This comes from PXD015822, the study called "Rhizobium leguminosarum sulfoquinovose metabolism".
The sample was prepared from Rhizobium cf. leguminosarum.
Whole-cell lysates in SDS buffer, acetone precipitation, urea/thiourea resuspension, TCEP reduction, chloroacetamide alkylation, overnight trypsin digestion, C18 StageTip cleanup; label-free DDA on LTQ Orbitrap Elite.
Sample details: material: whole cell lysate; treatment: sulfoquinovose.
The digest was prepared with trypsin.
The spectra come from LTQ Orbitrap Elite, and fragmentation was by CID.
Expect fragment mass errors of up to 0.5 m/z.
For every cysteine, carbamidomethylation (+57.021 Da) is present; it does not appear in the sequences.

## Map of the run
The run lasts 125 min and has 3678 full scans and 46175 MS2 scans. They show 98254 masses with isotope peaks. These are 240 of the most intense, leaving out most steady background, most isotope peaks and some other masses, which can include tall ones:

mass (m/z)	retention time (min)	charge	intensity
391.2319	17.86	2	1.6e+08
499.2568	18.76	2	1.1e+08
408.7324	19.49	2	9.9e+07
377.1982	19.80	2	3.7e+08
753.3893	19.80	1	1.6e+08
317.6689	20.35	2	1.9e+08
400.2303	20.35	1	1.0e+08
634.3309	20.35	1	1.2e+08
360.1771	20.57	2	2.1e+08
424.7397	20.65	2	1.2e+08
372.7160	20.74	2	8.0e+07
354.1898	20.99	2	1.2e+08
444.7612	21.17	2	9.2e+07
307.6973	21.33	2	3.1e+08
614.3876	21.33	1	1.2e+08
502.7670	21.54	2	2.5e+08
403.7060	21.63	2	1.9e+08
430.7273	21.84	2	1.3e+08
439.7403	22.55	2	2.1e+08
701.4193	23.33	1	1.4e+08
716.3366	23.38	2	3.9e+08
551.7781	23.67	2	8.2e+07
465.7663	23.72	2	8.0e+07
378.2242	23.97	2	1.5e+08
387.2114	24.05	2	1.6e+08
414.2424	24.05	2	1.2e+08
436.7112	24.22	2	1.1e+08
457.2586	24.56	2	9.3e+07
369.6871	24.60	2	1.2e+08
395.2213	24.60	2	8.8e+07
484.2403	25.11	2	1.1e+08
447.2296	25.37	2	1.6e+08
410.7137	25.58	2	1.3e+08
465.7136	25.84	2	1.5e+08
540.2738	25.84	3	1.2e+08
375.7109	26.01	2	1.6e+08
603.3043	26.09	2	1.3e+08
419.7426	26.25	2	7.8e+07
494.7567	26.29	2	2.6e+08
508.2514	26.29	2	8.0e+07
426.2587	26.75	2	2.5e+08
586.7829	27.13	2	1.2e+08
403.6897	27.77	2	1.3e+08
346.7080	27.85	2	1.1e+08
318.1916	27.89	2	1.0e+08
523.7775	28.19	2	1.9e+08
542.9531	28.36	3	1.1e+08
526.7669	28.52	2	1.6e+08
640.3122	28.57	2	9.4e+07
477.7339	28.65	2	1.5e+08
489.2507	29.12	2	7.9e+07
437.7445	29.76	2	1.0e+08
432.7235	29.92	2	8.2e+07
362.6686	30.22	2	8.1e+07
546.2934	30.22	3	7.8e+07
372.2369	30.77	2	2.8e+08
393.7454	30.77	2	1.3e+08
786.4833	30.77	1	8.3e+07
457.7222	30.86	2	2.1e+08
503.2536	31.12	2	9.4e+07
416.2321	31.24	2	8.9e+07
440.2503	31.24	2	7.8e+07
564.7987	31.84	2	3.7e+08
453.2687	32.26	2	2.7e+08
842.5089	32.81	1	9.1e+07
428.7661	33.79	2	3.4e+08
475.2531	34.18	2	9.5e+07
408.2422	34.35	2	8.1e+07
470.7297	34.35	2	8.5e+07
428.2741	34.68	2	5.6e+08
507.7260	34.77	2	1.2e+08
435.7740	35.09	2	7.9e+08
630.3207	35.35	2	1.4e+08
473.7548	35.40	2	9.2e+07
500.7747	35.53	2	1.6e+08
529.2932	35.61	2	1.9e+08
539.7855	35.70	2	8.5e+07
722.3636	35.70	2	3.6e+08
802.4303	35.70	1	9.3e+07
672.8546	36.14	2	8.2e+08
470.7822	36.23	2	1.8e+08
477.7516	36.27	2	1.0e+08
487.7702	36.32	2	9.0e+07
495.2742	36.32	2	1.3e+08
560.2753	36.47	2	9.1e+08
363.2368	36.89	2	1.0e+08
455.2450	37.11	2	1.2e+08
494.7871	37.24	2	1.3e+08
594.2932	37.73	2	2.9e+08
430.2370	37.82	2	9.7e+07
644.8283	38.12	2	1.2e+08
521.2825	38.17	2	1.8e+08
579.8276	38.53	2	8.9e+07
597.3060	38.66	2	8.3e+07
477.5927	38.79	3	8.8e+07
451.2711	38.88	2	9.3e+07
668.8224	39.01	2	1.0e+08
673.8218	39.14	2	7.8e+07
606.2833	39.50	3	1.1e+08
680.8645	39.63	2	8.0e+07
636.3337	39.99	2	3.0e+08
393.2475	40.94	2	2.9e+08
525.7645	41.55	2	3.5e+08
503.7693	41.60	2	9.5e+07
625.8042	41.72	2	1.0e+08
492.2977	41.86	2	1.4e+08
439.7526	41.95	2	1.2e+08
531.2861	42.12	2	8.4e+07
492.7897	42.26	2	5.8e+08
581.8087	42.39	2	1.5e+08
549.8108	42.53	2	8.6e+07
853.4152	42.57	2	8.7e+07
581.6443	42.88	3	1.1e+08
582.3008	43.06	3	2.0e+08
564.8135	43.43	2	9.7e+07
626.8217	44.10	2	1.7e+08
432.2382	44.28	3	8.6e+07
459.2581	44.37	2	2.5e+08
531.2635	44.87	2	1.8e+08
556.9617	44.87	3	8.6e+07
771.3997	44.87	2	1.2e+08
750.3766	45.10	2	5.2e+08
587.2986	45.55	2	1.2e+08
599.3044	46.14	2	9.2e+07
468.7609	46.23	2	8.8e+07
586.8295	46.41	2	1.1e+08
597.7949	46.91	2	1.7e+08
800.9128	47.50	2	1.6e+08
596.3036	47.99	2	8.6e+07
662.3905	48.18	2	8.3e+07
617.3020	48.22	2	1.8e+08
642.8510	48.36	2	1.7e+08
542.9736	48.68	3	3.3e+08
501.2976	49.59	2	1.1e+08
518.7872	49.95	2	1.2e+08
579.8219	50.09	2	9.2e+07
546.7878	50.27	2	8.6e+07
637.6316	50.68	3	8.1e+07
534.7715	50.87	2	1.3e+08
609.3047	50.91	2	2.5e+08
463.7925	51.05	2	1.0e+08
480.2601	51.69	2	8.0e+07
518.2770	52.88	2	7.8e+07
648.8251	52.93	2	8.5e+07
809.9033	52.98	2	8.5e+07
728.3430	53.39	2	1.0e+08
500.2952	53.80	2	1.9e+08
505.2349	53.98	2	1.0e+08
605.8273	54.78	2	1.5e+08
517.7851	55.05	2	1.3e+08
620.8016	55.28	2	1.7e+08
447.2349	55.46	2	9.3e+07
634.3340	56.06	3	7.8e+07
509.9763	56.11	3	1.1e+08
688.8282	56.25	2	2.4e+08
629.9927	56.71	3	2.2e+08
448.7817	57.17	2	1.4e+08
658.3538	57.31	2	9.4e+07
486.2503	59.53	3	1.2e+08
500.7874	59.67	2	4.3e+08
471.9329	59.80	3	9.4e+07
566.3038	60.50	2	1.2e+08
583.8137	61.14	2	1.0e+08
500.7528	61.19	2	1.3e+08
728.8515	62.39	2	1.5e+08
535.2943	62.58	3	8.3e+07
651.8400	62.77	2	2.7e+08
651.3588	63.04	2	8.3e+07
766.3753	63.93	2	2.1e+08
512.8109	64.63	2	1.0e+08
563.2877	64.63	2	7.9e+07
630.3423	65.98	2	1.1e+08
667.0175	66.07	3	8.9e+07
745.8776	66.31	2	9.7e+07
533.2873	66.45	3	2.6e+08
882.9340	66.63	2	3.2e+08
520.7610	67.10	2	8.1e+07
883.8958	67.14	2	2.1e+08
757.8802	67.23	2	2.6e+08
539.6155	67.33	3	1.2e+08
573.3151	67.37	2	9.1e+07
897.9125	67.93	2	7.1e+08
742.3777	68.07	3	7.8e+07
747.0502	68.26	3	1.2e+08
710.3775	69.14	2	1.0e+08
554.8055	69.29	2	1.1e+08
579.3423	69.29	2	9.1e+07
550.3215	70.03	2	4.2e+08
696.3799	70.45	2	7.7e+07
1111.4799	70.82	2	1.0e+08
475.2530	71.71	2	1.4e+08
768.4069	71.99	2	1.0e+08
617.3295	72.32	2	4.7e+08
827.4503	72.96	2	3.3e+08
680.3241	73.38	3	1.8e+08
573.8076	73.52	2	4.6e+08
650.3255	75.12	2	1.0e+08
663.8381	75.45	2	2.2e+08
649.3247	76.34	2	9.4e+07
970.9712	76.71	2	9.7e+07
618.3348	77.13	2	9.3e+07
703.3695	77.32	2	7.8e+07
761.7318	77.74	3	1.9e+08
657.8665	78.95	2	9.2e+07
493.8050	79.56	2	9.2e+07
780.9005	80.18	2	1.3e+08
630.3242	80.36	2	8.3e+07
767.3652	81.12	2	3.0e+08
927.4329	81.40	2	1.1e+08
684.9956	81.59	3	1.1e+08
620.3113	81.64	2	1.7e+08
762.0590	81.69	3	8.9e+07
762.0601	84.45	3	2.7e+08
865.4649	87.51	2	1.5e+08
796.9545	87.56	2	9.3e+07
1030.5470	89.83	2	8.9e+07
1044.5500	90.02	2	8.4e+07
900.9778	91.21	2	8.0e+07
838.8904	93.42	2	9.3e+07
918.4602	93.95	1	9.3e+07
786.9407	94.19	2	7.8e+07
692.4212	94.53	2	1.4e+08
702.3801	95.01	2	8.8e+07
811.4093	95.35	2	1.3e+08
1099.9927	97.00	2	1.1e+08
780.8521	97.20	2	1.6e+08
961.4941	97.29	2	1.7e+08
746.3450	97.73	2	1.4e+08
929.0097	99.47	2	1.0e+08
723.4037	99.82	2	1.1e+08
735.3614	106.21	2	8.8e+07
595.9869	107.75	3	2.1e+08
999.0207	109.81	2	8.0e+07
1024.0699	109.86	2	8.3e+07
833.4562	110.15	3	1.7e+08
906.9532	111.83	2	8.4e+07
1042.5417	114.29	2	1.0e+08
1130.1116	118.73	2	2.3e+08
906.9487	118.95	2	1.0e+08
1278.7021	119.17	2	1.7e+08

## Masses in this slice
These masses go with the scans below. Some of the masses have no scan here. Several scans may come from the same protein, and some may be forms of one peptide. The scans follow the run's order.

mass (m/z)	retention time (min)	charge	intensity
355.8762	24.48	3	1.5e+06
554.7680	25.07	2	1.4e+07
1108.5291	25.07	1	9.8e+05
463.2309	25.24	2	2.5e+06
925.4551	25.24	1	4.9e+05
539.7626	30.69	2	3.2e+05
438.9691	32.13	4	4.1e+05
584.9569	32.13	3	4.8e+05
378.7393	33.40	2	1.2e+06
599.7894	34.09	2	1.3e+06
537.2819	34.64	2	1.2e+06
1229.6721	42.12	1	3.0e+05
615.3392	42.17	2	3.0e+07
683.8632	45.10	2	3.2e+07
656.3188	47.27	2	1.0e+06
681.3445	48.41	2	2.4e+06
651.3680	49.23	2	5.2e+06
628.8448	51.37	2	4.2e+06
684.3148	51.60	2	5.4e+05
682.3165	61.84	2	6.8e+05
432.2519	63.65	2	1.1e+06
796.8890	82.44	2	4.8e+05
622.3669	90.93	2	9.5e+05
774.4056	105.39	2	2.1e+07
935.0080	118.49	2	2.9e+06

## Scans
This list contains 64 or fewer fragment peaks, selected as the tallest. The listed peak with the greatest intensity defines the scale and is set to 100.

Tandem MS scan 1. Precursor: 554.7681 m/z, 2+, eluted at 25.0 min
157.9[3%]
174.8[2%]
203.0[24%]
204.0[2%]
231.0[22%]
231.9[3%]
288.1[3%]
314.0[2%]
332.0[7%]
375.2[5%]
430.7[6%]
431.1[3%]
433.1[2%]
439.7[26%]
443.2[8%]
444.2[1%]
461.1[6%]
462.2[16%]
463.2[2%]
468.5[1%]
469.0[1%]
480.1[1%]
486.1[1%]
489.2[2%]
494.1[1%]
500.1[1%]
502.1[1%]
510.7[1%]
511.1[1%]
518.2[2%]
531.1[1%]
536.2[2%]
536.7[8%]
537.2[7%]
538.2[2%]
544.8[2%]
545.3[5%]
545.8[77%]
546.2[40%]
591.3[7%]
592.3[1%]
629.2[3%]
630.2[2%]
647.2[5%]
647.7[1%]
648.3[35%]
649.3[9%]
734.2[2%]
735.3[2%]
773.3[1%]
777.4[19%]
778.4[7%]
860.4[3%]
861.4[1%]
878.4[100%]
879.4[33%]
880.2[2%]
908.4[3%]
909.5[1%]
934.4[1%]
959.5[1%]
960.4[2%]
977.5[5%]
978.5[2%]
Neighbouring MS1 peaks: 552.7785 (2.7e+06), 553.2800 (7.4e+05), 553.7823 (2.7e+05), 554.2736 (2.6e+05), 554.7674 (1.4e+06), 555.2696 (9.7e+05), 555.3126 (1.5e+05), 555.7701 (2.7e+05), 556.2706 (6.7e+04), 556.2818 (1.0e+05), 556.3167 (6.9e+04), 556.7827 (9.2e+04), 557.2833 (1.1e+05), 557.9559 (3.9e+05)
Match: MVTEGESSLR
Chance of being right: 99%
Alternatives: none
Protein: S41 family peptidase (HLI17_05410, A0A7Y2W411, Rhizobium laguerreae)
Peak assignments:
  203.0 a2
  231.0 b2
  288.1 y2
  332.0 b3
  375.2 y3
  430.7 y8-H2O^2+
  439.7 y8^2+
  443.2 b4-H2O
  461.1 b4
  462.2 y4
  463.2 y4 iso1
  489.2 y9^2+
  518.2 b5
  545.8 precursor-H2O^2+
  591.3 y5
  592.3 y5 iso1
  629.2 b6-H2O
  647.2 b6
  648.3 y6
  649.3 y6 iso1
  734.2 b7
  777.4 y7
  778.4 y7 iso1
  860.4 y8-H2O
  878.4 y8
  879.4 y8 iso1
  960.4 y9-NH3
  977.5 y9
  978.5 y9 iso1

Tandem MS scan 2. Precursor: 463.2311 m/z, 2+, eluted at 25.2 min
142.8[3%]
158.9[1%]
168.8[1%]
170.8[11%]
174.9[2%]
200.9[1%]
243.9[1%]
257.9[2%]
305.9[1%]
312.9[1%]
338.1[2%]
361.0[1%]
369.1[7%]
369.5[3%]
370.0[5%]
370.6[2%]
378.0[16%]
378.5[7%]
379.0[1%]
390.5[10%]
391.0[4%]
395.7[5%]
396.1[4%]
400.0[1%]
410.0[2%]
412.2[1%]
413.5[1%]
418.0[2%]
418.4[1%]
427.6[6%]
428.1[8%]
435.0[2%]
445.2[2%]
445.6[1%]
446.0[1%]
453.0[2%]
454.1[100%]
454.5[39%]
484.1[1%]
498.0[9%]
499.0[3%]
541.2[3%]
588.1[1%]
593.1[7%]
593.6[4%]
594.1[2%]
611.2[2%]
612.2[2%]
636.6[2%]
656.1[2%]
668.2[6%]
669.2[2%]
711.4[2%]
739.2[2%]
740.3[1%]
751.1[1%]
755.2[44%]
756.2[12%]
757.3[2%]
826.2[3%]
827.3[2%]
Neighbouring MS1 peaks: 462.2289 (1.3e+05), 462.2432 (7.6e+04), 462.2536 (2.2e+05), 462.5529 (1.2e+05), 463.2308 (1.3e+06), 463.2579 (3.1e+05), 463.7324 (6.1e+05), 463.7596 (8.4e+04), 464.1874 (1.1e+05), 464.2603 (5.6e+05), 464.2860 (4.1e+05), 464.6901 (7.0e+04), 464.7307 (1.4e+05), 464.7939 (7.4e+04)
Match: VASGLCYR
Chance of being right: 99%
Alternatives: none
Protein: Transglutaminase (A4U53_02880, A0A179BSA8, Rhizobium leguminosarum)
Peak assignments:
  170.8 b2
  174.9 y1
  257.9 b3
  369.1 y6-H2O^2+
  378.0 y6^2+
  428.1 b5
  454.1 precursor-H2O^2+
  498.0 y3
  499.0 y3 iso1
  593.1 y4-H2O
  611.2 y4
  668.2 y5
  669.2 y5 iso1
  755.2 y6
  756.2 y6 iso1
  826.2 y7
  827.3 y7 iso1

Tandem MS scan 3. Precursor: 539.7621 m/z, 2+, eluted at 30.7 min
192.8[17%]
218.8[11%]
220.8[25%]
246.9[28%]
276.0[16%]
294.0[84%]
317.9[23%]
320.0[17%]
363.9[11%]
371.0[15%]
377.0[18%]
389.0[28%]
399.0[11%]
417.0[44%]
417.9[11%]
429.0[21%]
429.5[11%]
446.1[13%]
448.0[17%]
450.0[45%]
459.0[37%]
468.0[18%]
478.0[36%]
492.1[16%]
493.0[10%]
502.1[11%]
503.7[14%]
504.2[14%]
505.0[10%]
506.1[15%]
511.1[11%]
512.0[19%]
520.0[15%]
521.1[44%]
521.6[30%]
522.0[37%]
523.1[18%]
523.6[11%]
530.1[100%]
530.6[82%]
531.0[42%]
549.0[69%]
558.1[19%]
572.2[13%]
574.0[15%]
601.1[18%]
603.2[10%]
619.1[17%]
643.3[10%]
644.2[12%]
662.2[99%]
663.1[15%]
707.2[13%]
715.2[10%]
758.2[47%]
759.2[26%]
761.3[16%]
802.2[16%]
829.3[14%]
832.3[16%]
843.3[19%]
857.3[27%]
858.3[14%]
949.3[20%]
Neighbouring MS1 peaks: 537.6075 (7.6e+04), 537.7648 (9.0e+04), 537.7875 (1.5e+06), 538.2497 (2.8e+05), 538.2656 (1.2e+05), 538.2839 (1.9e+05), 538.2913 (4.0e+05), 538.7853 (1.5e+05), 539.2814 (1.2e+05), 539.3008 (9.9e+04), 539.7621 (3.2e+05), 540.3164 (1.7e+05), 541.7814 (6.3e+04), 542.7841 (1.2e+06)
Match: MDAVIATSDR
Chance of being right: 99%
Alternatives: none
Protein: Lipopolysaccharide core biosynthesis mannosyltransferase LpcC (lpcC, O68547, Rhizobium leguminosarum)
Peak assignments:
  218.8 a2
  246.9 b2
  317.9 b3
  377.0 y3
  389.0 a4
  399.0 b4-H2O
  417.0 b4
  417.9 b4 iso1
  478.0 y4
  512.0 b5-H2O
  530.1 b5
  530.6 precursor-H2O^2+
  549.0 y5
  601.1 b6
  644.2 y6-H2O
  662.2 y6
  663.1 y6 iso1
  761.3 y7
  832.3 y8

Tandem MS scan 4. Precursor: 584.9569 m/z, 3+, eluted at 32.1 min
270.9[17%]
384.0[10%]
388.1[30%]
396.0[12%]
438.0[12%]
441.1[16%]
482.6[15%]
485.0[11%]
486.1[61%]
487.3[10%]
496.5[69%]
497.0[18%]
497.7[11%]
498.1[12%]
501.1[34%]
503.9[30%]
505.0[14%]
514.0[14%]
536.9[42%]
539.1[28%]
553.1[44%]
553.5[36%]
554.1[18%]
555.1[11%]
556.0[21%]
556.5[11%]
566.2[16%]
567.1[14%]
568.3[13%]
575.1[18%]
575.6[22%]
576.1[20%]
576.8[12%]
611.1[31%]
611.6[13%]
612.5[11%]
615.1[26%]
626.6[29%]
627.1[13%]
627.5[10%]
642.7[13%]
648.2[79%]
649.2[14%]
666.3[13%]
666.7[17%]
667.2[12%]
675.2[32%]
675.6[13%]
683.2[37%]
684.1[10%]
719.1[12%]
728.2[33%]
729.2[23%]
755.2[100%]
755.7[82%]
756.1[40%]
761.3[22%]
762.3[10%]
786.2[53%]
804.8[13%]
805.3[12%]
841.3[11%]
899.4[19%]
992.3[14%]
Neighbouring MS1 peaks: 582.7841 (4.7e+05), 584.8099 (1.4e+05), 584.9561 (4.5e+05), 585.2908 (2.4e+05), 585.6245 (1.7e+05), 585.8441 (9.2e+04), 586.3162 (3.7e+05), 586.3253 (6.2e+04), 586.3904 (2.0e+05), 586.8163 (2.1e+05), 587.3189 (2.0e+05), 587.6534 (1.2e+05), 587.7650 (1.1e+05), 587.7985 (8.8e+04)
Match: SGVCQDHAHIFIAAAR
Chance of being right: 99%
Alternatives: none
Protein: Transglutaminase (A4U53_02880, A0A179BSA8, Rhizobium leguminosarum)
Peak assignments:
  388.1 y4
  496.5 b9^2+
  501.1 y5
  514.0 b5-H2O
  536.9 y14^3+
  553.1 b10^2+
  611.1 y11^2+
  626.6 b11^2+
  648.2 y6
  649.2 y6 iso1
  675.2 y12^2+
  683.2 b12^2+
  755.2 y13^2+
  761.3 y7
  762.3 y7 iso1
  804.8 y14^2+
  992.3 b9

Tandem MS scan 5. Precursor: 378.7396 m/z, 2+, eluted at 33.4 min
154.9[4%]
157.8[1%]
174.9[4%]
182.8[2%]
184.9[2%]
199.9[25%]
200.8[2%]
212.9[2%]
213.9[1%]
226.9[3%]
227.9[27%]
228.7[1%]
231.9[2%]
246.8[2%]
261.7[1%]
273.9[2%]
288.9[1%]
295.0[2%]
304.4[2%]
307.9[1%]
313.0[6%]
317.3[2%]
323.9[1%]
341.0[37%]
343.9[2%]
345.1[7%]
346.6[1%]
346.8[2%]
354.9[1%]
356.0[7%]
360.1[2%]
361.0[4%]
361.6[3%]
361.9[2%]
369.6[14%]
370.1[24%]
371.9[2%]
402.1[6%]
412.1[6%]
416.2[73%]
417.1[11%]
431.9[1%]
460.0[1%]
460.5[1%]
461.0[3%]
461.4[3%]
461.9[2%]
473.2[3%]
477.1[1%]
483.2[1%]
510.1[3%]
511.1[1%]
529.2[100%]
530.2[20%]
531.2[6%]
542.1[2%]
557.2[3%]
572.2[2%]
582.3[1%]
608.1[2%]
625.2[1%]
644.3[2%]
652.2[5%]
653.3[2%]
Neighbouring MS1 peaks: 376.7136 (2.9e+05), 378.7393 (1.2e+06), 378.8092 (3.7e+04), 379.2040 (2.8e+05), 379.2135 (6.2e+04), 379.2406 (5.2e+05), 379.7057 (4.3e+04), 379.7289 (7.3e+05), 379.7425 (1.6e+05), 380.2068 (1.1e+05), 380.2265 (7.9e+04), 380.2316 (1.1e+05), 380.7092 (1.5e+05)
Match: NLIAAVR
Chance of being right: 65%
Alternatives: none
Protein: MoxR family ATPase (HLI17_00435, A0A7Y2R053, Rhizobium laguerreae), if the peptide is right
Peak assignments:
  174.9 y1
  199.9 a2
  227.9 b2
  313.0 a3
  341.0 b3
  345.1 y3
  369.6 precursor-H2O^2+
  412.1 b4
  416.2 y4
  417.1 y4 iso1
  529.2 y5
  530.2 y5 iso1

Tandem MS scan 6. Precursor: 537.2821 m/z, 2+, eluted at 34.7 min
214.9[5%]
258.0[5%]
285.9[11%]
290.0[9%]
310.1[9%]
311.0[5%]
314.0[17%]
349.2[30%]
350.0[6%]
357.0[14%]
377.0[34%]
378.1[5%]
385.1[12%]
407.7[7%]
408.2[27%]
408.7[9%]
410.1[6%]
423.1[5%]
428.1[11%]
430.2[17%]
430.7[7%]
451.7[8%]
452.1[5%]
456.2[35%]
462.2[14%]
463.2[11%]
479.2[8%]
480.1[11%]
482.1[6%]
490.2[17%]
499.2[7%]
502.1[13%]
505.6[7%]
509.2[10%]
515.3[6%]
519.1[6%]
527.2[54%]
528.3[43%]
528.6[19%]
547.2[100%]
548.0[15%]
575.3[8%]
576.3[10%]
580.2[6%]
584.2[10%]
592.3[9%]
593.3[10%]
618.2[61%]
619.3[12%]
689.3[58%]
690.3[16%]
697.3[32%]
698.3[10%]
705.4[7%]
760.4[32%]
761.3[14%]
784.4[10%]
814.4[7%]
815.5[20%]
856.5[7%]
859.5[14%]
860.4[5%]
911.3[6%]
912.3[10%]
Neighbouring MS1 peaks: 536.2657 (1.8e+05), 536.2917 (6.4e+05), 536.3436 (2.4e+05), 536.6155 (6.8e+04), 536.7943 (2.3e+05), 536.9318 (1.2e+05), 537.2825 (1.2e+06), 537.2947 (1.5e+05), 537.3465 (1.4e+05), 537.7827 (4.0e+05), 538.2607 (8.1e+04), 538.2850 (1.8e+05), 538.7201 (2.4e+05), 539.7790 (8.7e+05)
Match: VDVAAAGLSDR
Chance of being right: 99%
Alternatives: none
Protein: a variant or close relative of Lipopolysaccharide core biosynthesis mannosyltransferase LpcC (lpcC, O68547, Rhizobium leguminosarum)
Peak assignments:
  214.9 b2
  290.0 y2
  314.0 b3
  377.0 y3
  378.1 y3 iso1
  385.1 b4
  430.2 y9^2+
  456.2 b5
  490.2 y4
  499.2 a6
  509.2 b6-H2O
  527.2 b6
  547.2 y5
  548.0 y5 iso1
  584.2 b7
  618.2 y6
  619.3 y6 iso1
  689.3 y7
  690.3 y7 iso1
  697.3 b8
  698.3 b8 iso1
  760.4 y8
  761.3 y8 iso1
  784.4 b9
  859.5 y9
  860.4 y9 iso1

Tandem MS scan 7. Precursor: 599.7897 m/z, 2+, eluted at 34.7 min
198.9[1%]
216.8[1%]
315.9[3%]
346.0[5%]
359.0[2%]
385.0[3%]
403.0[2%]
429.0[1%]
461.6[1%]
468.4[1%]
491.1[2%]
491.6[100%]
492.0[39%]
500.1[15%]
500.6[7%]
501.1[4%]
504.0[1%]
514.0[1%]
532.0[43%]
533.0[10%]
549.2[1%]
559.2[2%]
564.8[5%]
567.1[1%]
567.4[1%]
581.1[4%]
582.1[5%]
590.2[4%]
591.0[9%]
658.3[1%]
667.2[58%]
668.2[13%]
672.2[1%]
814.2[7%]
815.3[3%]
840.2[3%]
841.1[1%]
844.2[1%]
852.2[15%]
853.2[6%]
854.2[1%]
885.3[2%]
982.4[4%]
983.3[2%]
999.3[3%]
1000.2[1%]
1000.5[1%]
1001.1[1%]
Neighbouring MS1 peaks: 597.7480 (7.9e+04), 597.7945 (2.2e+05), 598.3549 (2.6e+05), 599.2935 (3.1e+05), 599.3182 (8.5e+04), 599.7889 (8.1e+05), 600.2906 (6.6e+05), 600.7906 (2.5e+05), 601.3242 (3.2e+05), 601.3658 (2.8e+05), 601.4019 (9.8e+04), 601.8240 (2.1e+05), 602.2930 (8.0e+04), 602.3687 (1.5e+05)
Match: TDPAFPPNPDK
Chance of being right: 99%
Alternatives: none
Protein: S41 family peptidase (HLI17_05410, A0A7Y2W411, Rhizobium laguerreae)
Peak assignments:
  359.0 y3
  385.0 b4
  491.6 y9^2+
  532.0 b5
  533.0 b5 iso1
  667.2 y6
  668.2 y6 iso1
  814.2 y7
  815.3 y7 iso1
  840.2 b8
  841.1 b8 iso1
  982.4 y9
  983.3 y9 iso1

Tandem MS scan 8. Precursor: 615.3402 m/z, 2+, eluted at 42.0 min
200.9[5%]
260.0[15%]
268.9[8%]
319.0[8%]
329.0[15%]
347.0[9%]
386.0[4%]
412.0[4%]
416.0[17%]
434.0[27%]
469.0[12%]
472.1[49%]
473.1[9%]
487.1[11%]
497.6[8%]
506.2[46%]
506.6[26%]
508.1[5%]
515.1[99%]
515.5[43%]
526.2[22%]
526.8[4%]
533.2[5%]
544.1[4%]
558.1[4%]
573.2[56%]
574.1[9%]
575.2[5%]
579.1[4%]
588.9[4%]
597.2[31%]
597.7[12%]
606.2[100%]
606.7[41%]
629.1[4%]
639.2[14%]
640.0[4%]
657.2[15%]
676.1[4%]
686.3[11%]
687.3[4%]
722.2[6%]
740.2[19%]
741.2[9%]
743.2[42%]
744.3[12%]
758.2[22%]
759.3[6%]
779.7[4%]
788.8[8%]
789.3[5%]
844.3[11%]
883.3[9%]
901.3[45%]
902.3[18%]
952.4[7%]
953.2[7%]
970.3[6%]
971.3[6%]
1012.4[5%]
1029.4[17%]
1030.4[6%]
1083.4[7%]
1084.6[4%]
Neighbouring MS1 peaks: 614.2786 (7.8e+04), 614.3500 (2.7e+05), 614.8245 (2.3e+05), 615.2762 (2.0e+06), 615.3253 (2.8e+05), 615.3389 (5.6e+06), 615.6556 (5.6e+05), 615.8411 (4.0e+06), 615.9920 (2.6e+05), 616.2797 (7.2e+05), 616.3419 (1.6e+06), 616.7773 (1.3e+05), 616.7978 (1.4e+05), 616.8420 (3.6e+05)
Match: SIQGTGITPDIK
Chance of being right: 99%
Alternatives: none
Protein: S41 family peptidase (HLI17_05410, A0A7Y2W411, Rhizobium laguerreae)
Peak assignments:
  200.9 b2
  260.0 y2
  329.0 b3
  386.0 b4
  469.0 b5-H2O
  472.1 y4
  473.1 y4 iso1
  487.1 b5
  506.2 y10-H2O^2+
  515.1 y10^2+
  544.1 b6
  573.2 y5
  574.1 y5 iso1
  606.2 precursor-H2O^2+
  639.2 b7-H2O
  640.0 b7-H2O iso1
  657.2 b7
  686.3 y6
  687.3 y6 iso1
  740.2 b8-H2O
  743.2 y7
  744.3 y7 iso1
  758.2 b8
  759.3 b8 iso1
  844.3 y8
  883.3 y9-H2O
  901.3 y9
  902.3 y9 iso1
  952.4 b10-H2O
  970.3 b10
  1012.4 y10-NH3
  1029.4 y10
  1030.4 y10 iso1
  1083.4 b11

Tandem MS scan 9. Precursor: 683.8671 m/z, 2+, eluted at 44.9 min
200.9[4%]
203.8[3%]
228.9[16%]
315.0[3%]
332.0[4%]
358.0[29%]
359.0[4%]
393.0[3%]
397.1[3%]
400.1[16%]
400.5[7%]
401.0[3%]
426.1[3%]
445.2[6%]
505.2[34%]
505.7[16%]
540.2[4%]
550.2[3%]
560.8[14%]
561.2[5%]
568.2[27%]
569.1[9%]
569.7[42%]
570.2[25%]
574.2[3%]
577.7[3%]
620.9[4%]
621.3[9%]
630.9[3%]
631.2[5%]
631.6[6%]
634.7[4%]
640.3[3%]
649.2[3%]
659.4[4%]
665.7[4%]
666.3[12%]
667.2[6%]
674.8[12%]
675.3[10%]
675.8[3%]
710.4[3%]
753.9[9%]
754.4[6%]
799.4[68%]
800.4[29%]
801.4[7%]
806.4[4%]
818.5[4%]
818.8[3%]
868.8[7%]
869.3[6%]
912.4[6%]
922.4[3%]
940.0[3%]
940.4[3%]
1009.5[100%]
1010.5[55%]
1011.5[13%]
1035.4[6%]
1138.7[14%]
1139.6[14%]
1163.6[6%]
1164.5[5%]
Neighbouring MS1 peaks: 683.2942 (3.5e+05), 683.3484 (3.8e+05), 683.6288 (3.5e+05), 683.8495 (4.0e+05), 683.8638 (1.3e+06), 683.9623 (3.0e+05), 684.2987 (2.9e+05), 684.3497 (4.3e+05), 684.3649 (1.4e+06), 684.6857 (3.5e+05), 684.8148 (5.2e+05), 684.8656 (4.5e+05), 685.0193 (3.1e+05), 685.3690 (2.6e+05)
Match: VEEPLPQELQGK
Chance of being right: 90%
Alternatives: none
Protein: S41 family peptidase (HLI17_05410, A0A7Y2W411, Rhizobium laguerreae)
Peak assignments:
  200.9 a2
  228.9 b2
  332.0 y3
  358.0 b3
  359.0 b3 iso1
  400.1 y7^2+
  445.2 y4
  505.2 y9^2+
  540.2 a5
  550.2 b5-H2O
  560.8 y10-H2O^2+
  568.2 b5
  569.1 b5 iso1
  569.7 y10^2+
  574.2 y5
  674.8 precursor-H2O^2+
  799.4 y7
  800.4 y7 iso1
  912.4 y8
  922.4 b8
  1009.5 y9
  1010.5 y9 iso1
  1035.4 b9
  1138.7 y10
  1163.6 b10
  1164.5 b10 iso1

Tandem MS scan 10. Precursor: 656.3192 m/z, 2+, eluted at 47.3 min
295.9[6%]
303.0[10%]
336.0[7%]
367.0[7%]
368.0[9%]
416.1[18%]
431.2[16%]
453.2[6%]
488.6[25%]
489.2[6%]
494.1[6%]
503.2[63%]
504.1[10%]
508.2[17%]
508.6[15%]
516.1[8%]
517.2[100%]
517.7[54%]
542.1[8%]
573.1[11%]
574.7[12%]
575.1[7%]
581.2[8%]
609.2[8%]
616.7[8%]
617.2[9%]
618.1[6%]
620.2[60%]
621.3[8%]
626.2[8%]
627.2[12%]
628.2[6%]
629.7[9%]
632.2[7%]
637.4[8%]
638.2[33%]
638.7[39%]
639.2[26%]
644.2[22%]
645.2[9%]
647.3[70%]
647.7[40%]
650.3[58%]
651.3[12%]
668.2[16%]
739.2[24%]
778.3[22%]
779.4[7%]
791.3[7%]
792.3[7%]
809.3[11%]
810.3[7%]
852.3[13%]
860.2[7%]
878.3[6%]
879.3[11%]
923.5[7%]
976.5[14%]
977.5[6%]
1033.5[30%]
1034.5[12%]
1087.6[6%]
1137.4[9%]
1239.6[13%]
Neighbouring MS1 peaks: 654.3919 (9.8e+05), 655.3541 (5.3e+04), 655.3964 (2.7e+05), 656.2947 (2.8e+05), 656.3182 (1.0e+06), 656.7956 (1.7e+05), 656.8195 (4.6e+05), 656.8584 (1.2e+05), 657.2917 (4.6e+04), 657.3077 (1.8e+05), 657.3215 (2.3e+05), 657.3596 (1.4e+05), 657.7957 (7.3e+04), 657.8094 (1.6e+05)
Match: YDGPTQFSLQR
Chance of being right: 99%
Alternatives: none
Protein: Transglutaminase (A4U53_02880, A0A179BSA8, Rhizobium leguminosarum)
Peak assignments:
  303.0 y2
  336.0 b3
  416.1 y3
  431.2 y7-H2O^2+
  488.6 y8^2+
  503.2 y4
  504.1 y4 iso1
  508.2 y9-H2O^2+
  516.1 b5-H2O
  517.2 y9^2+
  574.7 y10^2+
  632.2 y5-H2O
  644.2 b6-H2O
  647.3 precursor-H2O^2+
  650.3 y5
  651.3 y5 iso1
  778.3 y6
  779.4 y6 iso1
  791.3 b7-H2O
  792.3 b7-NH3
  809.3 b7
  810.3 b7 iso1
  878.3 b8-H2O
  879.3 y7
  976.5 y8
  977.5 y8 iso1
  1033.5 y9
  1034.5 y9 iso1
  1137.4 b10

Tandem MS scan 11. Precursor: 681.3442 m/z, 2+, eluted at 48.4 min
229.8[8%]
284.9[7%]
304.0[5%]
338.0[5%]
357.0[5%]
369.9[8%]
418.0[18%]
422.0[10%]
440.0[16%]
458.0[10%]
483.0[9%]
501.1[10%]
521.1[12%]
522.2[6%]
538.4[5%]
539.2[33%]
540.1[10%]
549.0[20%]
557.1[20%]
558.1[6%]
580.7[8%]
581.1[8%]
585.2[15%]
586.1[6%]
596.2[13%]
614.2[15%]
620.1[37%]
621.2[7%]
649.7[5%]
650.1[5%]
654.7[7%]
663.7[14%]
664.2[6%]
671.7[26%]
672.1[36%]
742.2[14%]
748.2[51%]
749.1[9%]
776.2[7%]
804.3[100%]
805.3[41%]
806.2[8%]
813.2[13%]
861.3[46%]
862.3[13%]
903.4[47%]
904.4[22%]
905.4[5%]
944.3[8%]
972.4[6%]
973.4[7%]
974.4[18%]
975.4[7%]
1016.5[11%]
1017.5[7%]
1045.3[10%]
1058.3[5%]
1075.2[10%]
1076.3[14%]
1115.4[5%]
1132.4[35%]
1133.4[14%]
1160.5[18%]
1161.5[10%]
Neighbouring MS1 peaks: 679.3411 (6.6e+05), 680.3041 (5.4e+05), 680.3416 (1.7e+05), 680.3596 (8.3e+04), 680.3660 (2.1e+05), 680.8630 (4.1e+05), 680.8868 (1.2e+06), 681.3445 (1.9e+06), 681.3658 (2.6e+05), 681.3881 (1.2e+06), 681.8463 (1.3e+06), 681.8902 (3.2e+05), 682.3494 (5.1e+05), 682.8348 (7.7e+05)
Match: TQSALLQAMNER
Chance of being right: 99%
Alternatives: none
Protein: MoxR family ATPase (HLI17_00435, A0A7Y2R053, Rhizobium laguerreae)
Peak assignments:
  304.0 y2
  369.9 b4-H2O
  418.0 y3
  483.0 b5-H2O
  501.1 b5
  549.0 y4
  596.2 b6-H2O
  614.2 b6
  620.1 y5
  621.2 y5 iso1
  672.1 precursor-H2O^2+
  742.2 b7
  748.2 y6
  749.1 y6 iso1
  813.2 b8
  861.3 y7
  862.3 y7 iso1
  944.3 b9
  974.4 y8
  975.4 y8 iso1
  1045.3 y9
  1058.3 b10
  1115.4 y10-NH3
  1132.4 y10
  1133.4 y10 iso1

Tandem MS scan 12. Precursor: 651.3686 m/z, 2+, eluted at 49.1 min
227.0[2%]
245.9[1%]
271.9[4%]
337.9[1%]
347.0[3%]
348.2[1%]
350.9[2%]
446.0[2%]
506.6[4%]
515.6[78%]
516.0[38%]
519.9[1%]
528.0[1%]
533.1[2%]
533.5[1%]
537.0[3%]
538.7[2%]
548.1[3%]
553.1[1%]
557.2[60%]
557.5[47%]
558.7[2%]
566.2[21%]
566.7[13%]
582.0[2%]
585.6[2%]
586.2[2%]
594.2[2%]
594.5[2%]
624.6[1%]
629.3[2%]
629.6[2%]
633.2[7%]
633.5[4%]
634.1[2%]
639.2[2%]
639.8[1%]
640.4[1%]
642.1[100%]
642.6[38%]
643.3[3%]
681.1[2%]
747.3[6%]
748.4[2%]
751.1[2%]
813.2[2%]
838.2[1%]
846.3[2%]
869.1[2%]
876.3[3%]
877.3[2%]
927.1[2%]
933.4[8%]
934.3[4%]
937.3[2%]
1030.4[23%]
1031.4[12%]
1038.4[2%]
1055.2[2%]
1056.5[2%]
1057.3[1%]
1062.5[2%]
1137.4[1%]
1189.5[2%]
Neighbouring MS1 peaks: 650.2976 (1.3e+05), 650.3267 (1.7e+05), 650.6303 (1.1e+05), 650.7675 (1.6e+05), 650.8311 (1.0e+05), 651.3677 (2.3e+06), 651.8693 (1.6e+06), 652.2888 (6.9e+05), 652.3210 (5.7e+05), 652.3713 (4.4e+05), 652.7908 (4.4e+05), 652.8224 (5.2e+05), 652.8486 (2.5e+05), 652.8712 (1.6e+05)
Match: IGTPGETLSVTVK
Chance of being right: 99%
Alternatives: none
Protein: Transglutaminase (A4U53_02880, A0A179BSA8, Rhizobium leguminosarum)
Peak assignments:
  271.9 b3
  347.0 y3
  446.0 y4
  515.6 y10^2+
  533.1 y5
  537.0 b6-H2O
  557.2 y11-H2O^2+
  566.2 y11^2+
  585.6 y12-H2O^2+
  642.1 precursor-H2O^2+
  747.3 y7
  748.4 y7 iso1
  751.1 b8-H2O
  876.3 y8
  877.3 y8 iso1
  933.4 y9
  934.3 y9 iso1
  1030.4 y10
  1031.4 y10 iso1

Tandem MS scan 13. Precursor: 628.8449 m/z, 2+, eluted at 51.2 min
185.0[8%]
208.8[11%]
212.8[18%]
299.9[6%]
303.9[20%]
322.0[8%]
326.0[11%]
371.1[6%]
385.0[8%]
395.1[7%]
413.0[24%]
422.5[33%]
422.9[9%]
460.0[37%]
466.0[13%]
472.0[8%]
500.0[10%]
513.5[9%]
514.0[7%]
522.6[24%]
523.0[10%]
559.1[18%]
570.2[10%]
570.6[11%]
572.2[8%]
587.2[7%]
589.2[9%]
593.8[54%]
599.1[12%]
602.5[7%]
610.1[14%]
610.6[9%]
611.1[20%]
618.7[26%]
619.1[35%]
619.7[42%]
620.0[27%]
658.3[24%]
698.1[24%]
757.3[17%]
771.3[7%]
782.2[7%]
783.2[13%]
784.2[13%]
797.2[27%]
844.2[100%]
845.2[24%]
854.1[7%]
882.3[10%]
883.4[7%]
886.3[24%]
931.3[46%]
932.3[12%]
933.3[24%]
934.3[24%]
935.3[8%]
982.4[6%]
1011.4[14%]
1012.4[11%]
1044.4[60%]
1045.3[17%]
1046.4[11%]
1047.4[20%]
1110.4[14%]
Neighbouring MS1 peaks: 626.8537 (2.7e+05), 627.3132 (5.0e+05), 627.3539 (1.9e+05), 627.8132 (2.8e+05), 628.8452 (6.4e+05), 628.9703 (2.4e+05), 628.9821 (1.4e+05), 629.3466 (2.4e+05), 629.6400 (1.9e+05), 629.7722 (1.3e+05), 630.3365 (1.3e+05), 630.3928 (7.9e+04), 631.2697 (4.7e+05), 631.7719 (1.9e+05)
Match: IVLSPSAEIDGR
Chance of being right: 80%
Alternatives: none
Protein: MoxR family ATPase (HLI17_00435, A0A7Y2R053, Rhizobium laguerreae), if the peptide is right
Peak assignments:
  185.0 a2
  212.8 b2
  326.0 b3
  385.0 a4
  395.1 b4-H2O
  413.0 b4
  422.5 y8^2+
  460.0 y4
  466.0 y9^2+
  522.6 y10^2+
  589.2 y5
  619.7 precursor-H2O^2+
  797.2 b8
  844.2 y8
  845.2 y8 iso1
  931.3 y9
  932.3 y9 iso1
  1044.4 y10
  1045.3 y10 iso1

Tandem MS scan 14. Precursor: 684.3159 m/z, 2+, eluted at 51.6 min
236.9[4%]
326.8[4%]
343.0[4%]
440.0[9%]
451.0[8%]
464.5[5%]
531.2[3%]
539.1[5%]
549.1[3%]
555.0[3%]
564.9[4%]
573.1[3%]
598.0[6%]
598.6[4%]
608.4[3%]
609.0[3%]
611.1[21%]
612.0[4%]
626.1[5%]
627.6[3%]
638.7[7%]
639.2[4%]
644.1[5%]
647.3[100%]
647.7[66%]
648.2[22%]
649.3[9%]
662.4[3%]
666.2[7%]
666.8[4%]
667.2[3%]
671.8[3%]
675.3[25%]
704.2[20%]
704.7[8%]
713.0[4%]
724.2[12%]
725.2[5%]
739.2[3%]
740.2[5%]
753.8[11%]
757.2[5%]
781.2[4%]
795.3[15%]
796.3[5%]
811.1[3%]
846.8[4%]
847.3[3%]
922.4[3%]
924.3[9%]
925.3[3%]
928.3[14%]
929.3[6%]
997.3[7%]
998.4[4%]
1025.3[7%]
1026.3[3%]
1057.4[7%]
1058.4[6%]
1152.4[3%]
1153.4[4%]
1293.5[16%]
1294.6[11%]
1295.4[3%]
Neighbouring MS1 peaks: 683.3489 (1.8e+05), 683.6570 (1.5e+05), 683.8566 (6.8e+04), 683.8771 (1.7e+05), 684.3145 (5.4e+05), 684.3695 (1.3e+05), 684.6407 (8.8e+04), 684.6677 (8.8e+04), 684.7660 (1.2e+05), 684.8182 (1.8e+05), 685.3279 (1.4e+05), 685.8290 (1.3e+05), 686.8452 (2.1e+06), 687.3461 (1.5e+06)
Match: LGGDTEAICFER
Chance of being right: 50%
Alternatives: LGGDTEALCFER [50%]
These differ only by I and L, which have the same mass.
Protein: FAD-dependent oxidoreductase (A4U53_15015, A0A179BYP5, Rhizobium leguminosarum)
Peak assignments under the best match:
  343.0 b4
  451.0 y3
  555.0 b6-H2O
  573.1 b6
  611.1 y4
  612.0 y4 iso1
  626.1 b7-H2O
  627.6 y11^2+
  644.1 b7
  675.3 precursor-H2O^2+
  724.2 y5
  725.2 y5 iso1
  739.2 b8-H2O
  757.2 b8
  795.3 y6
  796.3 y6 iso1
  924.3 y7
  925.3 y7 iso1
  1025.3 y8
  1026.3 y8 iso1

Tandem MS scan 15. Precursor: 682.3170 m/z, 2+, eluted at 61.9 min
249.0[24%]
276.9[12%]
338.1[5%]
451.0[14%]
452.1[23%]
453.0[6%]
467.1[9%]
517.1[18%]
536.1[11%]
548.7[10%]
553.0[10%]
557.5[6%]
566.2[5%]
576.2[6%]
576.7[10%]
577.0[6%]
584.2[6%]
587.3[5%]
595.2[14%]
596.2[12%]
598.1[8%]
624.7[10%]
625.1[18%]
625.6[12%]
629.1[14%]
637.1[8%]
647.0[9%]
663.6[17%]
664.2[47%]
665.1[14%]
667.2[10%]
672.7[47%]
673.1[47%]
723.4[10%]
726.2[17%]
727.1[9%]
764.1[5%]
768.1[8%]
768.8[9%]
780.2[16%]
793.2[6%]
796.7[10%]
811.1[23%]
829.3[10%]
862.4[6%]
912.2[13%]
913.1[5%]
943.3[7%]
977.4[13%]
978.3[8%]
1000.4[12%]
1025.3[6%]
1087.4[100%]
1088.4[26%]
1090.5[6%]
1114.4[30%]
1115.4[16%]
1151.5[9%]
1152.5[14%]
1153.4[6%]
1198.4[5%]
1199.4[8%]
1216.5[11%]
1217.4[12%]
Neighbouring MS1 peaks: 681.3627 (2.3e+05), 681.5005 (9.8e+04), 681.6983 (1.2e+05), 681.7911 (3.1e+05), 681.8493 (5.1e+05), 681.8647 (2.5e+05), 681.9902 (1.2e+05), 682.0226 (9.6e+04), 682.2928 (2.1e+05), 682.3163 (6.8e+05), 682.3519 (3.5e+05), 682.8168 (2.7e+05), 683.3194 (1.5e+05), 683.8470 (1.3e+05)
Match: YISGYLMMEEK
Chance of being right: 99%
Alternatives: none
Protein: Transglutaminase (A4U53_02880, A0A179BSA8, Rhizobium leguminosarum)
Peak assignments:
  249.0 a2
  276.9 b2
  536.1 y4
  566.2 b5-H2O
  584.2 b5
  667.2 y5
  673.1 precursor-H2O^2+
  780.2 y6
  943.3 y7
  1000.4 y8
  1087.4 y9
  1199.4 b10-H2O
  1217.4 b10

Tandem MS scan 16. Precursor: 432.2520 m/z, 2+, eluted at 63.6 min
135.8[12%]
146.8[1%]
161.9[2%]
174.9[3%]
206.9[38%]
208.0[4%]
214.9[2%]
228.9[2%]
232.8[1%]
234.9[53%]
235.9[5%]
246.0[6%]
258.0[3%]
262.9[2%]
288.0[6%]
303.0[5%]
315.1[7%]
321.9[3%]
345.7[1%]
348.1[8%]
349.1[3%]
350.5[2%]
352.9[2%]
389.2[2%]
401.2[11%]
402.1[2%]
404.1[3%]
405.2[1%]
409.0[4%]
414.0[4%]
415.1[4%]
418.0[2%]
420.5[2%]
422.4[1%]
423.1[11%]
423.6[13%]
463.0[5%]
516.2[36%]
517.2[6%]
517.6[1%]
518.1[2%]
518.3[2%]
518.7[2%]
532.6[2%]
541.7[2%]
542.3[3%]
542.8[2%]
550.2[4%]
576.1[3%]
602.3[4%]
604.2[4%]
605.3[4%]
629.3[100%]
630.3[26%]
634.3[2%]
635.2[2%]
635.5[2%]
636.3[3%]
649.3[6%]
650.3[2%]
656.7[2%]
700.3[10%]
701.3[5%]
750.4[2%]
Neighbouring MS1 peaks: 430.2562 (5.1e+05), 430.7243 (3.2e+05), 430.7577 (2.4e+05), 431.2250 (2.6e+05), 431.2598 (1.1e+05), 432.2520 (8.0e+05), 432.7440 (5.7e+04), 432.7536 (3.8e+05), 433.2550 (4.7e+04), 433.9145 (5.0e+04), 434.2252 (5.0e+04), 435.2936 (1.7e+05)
Match: YALDLLR
Chance of being right: 99%
Alternatives: none
Protein: S41 family peptidase (HLI17_05410, A0A7Y2W411, Rhizobium laguerreae)
Peak assignments:
  174.9 y1
  206.9 a2
  234.9 b2
  288.0 y2
  315.1 y5^2+
  348.1 b3
  401.2 y3
  402.1 y3 iso1
  423.1 precursor-H2O^2+
  463.0 b4
  516.2 y4
  517.2 y4 iso1
  576.1 b5
  629.3 y5
  630.3 y5 iso1
  700.3 y6
  701.3 y6 iso1

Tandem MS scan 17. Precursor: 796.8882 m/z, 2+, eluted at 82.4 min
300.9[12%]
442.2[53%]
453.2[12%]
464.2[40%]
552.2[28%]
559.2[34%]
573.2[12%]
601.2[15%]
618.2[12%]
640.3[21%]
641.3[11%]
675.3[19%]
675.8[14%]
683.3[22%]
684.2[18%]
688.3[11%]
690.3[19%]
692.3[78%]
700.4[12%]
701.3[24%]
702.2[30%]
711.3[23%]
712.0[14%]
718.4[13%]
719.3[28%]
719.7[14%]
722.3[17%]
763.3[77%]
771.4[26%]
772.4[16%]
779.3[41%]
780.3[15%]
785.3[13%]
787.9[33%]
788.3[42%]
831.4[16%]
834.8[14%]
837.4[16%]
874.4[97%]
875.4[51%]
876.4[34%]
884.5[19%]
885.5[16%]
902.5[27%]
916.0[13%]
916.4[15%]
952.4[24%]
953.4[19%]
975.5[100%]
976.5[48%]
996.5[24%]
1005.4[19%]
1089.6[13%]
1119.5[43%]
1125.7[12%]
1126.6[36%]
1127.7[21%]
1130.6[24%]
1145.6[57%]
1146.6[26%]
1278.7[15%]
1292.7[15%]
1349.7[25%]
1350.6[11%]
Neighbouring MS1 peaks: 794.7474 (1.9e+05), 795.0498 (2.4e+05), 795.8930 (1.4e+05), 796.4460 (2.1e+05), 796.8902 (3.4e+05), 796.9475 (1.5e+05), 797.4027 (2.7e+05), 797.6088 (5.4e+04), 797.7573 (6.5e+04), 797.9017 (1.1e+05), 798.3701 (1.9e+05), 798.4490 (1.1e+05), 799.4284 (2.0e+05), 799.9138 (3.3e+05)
Match: NEGFGLTPLEAMASR
Chance of being right: 90%
Alternatives: none
Protein: Lipopolysaccharide core biosynthesis mannosyltransferase LpcC (lpcC, O68547, Rhizobium leguminosarum)
Peak assignments:
  464.2 y4
  601.2 b6-NH3
  618.2 b6
  701.3 b7-H2O
  702.2 b7-NH3
  719.3 b7
  788.3 precursor-H2O^2+
  874.4 y8
  875.4 y8 iso1
  975.5 y9
  976.5 y9 iso1
  1145.6 y11
  1146.6 y11 iso1
  1292.7 y12
  1349.7 y13
  1350.6 y13 iso1

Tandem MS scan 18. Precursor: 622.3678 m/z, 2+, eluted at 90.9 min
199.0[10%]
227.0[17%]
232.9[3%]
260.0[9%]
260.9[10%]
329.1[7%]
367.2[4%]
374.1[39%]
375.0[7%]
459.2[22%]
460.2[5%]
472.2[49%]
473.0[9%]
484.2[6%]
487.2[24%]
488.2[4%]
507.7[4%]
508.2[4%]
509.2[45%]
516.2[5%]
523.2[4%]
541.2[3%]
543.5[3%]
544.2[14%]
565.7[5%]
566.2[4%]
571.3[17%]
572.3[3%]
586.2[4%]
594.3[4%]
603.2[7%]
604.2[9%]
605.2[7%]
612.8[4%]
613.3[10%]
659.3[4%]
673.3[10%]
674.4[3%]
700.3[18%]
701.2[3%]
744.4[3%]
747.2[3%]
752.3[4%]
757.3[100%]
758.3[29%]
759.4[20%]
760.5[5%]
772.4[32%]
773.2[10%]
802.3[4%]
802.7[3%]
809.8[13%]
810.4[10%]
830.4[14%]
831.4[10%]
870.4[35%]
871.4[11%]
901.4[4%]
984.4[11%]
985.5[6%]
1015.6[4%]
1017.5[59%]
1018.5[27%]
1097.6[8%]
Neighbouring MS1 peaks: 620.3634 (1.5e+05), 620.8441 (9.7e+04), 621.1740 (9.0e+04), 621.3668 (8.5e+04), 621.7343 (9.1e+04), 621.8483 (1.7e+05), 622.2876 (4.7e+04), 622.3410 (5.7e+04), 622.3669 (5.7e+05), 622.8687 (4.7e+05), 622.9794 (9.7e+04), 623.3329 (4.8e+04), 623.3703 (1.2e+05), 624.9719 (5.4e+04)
Match: ILFLGEVPDIK
Chance of being right: 99%
Alternatives: none
Protein: Lipopolysaccharide core biosynthesis mannosyltransferase LpcC (lpcC, O68547, Rhizobium leguminosarum)
Peak assignments:
  199.0 a2
  227.0 b2
  260.0 y2
  374.1 b3
  459.2 a4
  472.2 y4
  473.0 y4 iso1
  487.2 b4
  488.2 b4 iso1
  509.2 y9^2+
  544.2 b5
  565.7 y10^2+
  571.3 y5
  572.3 y5 iso1
  613.3 precursor-H2O^2+
  673.3 b6
  674.4 b6 iso1
  700.3 y6
  701.2 y6 iso1
  744.4 a7
  757.3 y7
  758.3 y7 iso1
  772.4 b7
  773.2 b7 iso1
  870.4 y8
  871.4 y8 iso1
  984.4 b9
  985.5 b9 iso1
  1017.5 y9
  1018.5 y9 iso1
  1097.6 b10

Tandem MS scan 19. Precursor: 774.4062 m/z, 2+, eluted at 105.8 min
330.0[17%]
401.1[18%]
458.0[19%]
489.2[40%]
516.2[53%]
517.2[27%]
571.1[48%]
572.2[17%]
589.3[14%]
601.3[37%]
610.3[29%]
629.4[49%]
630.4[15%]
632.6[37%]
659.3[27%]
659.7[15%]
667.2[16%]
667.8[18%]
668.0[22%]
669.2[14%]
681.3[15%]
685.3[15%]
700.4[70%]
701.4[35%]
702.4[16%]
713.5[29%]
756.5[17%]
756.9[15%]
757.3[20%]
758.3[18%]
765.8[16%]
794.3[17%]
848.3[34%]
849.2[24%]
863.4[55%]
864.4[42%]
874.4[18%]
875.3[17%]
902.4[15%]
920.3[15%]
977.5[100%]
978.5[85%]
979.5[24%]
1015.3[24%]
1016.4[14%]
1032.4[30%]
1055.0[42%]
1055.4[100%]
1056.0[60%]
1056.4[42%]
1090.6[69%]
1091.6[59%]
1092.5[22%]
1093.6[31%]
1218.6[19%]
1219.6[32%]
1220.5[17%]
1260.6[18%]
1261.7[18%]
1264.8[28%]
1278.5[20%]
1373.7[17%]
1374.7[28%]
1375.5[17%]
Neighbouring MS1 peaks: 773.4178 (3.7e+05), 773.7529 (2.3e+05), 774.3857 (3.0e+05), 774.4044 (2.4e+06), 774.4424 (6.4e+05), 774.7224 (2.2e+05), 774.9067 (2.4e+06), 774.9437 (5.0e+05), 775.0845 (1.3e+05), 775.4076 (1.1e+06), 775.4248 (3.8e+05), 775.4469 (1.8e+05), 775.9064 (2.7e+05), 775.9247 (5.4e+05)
Compared with scan 16, this peptide measures about 684.31 Da heavier. Recurring here: scan 16's y3, y4, y5 and y6. Shifted by that mass: scan 16's b3 to 1032.4 (b9 here), b5 to 1260.6 (b11 here).
Match: DDVQLNYALDLLR
Chance of being right: 99%
Alternatives: none
Protein: S41 family peptidase (HLI17_05410, A0A7Y2W411, Rhizobium laguerreae)
Peak assignments:
  330.0 b3
  401.1 y3
  489.2 y8^2+
  516.2 y4
  571.1 b5
  572.2 b5 iso1
  629.4 y5
  630.4 y5 iso1
  659.3 y11^2+
  667.2 b6-H2O
  685.3 b6
  700.4 y6
  701.4 y6 iso1
  848.3 b7
  849.2 b7 iso1
  863.4 y7
  902.4 b8-NH3
  977.5 y8
  1032.4 b9
  1090.6 y9
  1091.6 y9 iso1
  1218.6 y10
  1260.6 b11
  1261.7 b11 iso1
  1373.7 b12

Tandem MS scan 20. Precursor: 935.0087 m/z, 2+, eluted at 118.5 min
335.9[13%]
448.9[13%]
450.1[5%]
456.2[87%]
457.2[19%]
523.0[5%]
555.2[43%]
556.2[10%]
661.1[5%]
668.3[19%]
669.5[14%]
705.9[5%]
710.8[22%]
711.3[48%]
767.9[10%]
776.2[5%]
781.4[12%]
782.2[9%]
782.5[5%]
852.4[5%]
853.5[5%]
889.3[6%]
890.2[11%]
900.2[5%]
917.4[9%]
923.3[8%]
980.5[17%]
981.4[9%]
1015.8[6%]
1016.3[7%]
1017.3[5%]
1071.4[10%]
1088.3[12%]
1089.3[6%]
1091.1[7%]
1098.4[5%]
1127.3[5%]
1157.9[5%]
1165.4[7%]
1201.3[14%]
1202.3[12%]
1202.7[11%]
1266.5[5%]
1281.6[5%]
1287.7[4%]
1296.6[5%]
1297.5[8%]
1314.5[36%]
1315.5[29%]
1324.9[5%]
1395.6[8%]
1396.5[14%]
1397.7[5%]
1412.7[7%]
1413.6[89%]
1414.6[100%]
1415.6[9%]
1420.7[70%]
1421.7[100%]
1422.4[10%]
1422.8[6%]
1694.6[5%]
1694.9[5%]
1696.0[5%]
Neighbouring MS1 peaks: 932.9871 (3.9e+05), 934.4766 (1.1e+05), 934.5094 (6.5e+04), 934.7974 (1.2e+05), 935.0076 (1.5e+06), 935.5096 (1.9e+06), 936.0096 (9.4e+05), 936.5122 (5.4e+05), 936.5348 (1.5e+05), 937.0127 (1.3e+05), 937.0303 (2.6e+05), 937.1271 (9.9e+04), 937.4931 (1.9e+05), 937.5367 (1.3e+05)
Match: DYGLPDDIQALLVPALR
Chance of being right: 99%
Alternatives: none
Protein: MoxR family ATPase (HLI17_00435, A0A7Y2R053, Rhizobium laguerreae)
Peak assignments:
  335.9 b3
  448.9 b4
  450.1 b4 iso1
  456.2 y4
  457.2 y4 iso1
  555.2 y5
  556.2 y5 iso1
  661.1 b6
  668.3 y6
  711.3 y13^2+
  767.9 y14^2+
  776.2 b7
  781.4 y7
  852.4 y8
  889.3 b8
  980.5 y9
  981.4 y9 iso1
  1017.3 b9
  1071.4 b10-NH3
  1088.3 b10
  1089.3 b10 iso1
  1201.3 b11
  1202.3 b11 iso1
  1296.6 b12-H2O
  1297.5 b12-NH3
  1314.5 b12
  1315.5 b12 iso1
  1395.6 b13-H2O
  1396.5 b13-NH3
  1397.7 b13-NH3 iso1
  1413.6 b13
  1420.7 y13
  1694.9 b16
  1696.0 b16 iso1

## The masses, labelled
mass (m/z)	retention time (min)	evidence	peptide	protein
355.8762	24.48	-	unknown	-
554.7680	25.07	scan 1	MVTEGESSLR	S41 family peptidase (A0A7Y2W411)
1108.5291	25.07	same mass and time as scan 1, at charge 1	MVTEGESSLR	S41 family peptidase (A0A7Y2W411)
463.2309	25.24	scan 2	VASGLCYR	Transglutaminase (A0A179BSA8)
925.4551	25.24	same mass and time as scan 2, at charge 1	VASGLCYR	Transglutaminase (A0A179BSA8)
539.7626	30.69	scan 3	MDAVIATSDR	lpcC
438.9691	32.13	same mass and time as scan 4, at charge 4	SGVCQDHAHIFIAAAR	Transglutaminase (A0A179BSA8)
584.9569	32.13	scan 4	SGVCQDHAHIFIAAAR	Transglutaminase (A0A179BSA8)
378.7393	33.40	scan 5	NLIAAVR (uncertain)	MoxR family ATPase (A0A7Y2R053), if the peptide is right
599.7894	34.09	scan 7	TDPAFPPNPDK	S41 family peptidase (A0A7Y2W411)
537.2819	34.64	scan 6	VDVAAAGLSDR	a variant or close relative of lpcC
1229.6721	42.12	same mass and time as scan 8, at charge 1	SIQGTGITPDIK	S41 family peptidase (A0A7Y2W411)
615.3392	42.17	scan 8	SIQGTGITPDIK	S41 family peptidase (A0A7Y2W411)
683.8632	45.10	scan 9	VEEPLPQELQGK	S41 family peptidase (A0A7Y2W411)
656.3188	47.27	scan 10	YDGPTQFSLQR	Transglutaminase (A0A179BSA8)
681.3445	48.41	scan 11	TQSALLQAMNER	MoxR family ATPase (A0A7Y2R053)
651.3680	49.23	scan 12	IGTPGETLSVTVK	Transglutaminase (A0A179BSA8)
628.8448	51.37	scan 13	IVLSPSAEIDGR (uncertain)	MoxR family ATPase (A0A7Y2R053), if the peptide is right
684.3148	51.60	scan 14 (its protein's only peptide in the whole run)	LGGDTEAICFER (I or L uncertain)	FAD-dependent oxidoreductase (A0A179BYP5) (rests on one peptide)
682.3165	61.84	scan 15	YISGYLMMEEK	Transglutaminase (A0A179BSA8)
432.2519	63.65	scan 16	YALDLLR	S41 family peptidase (A0A7Y2W411)
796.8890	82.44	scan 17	NEGFGLTPLEAMASR	lpcC
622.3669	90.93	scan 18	ILFLGEVPDIK	lpcC
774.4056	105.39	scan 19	DDVQLNYALDLLR	S41 family peptidase (A0A7Y2W411)
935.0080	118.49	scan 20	DYGLPDDIQALLVPALR	MoxR family ATPase (A0A7Y2R053)

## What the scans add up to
- Scans 1, 7, 8, 9, 16 and 19: 6 peptides of S41 family peptidase (HLI17_05410, A0A7Y2W411, Rhizobium laguerreae). These scans cover residues 351-384, 409-421 and 425-435 of its 440 residues.
- Scans 2, 4, 10, 12 and 15: 5 peptides of Transglutaminase (A4U53_02880, A0A179BSA8, Rhizobium leguminosarum). These scans cover residues 13-23, 162-177, 185-195, 232-239 and 249-261 of its 274 residues.
- Scans 3, 6, 17 and 18: 4 peptides of Lipopolysaccharide core biosynthesis mannosyltransferase LpcC (lpcC, O68547, Rhizobium leguminosarum) or of its close relatives.
- Scans 11 and 20: 2 peptides of MoxR family ATPase (HLI17_00435, A0A7Y2R053, Rhizobium laguerreae). These scans cover residues 117-128 and 271-287 of its 318 residues. Scans 5 and 13 may belong here too.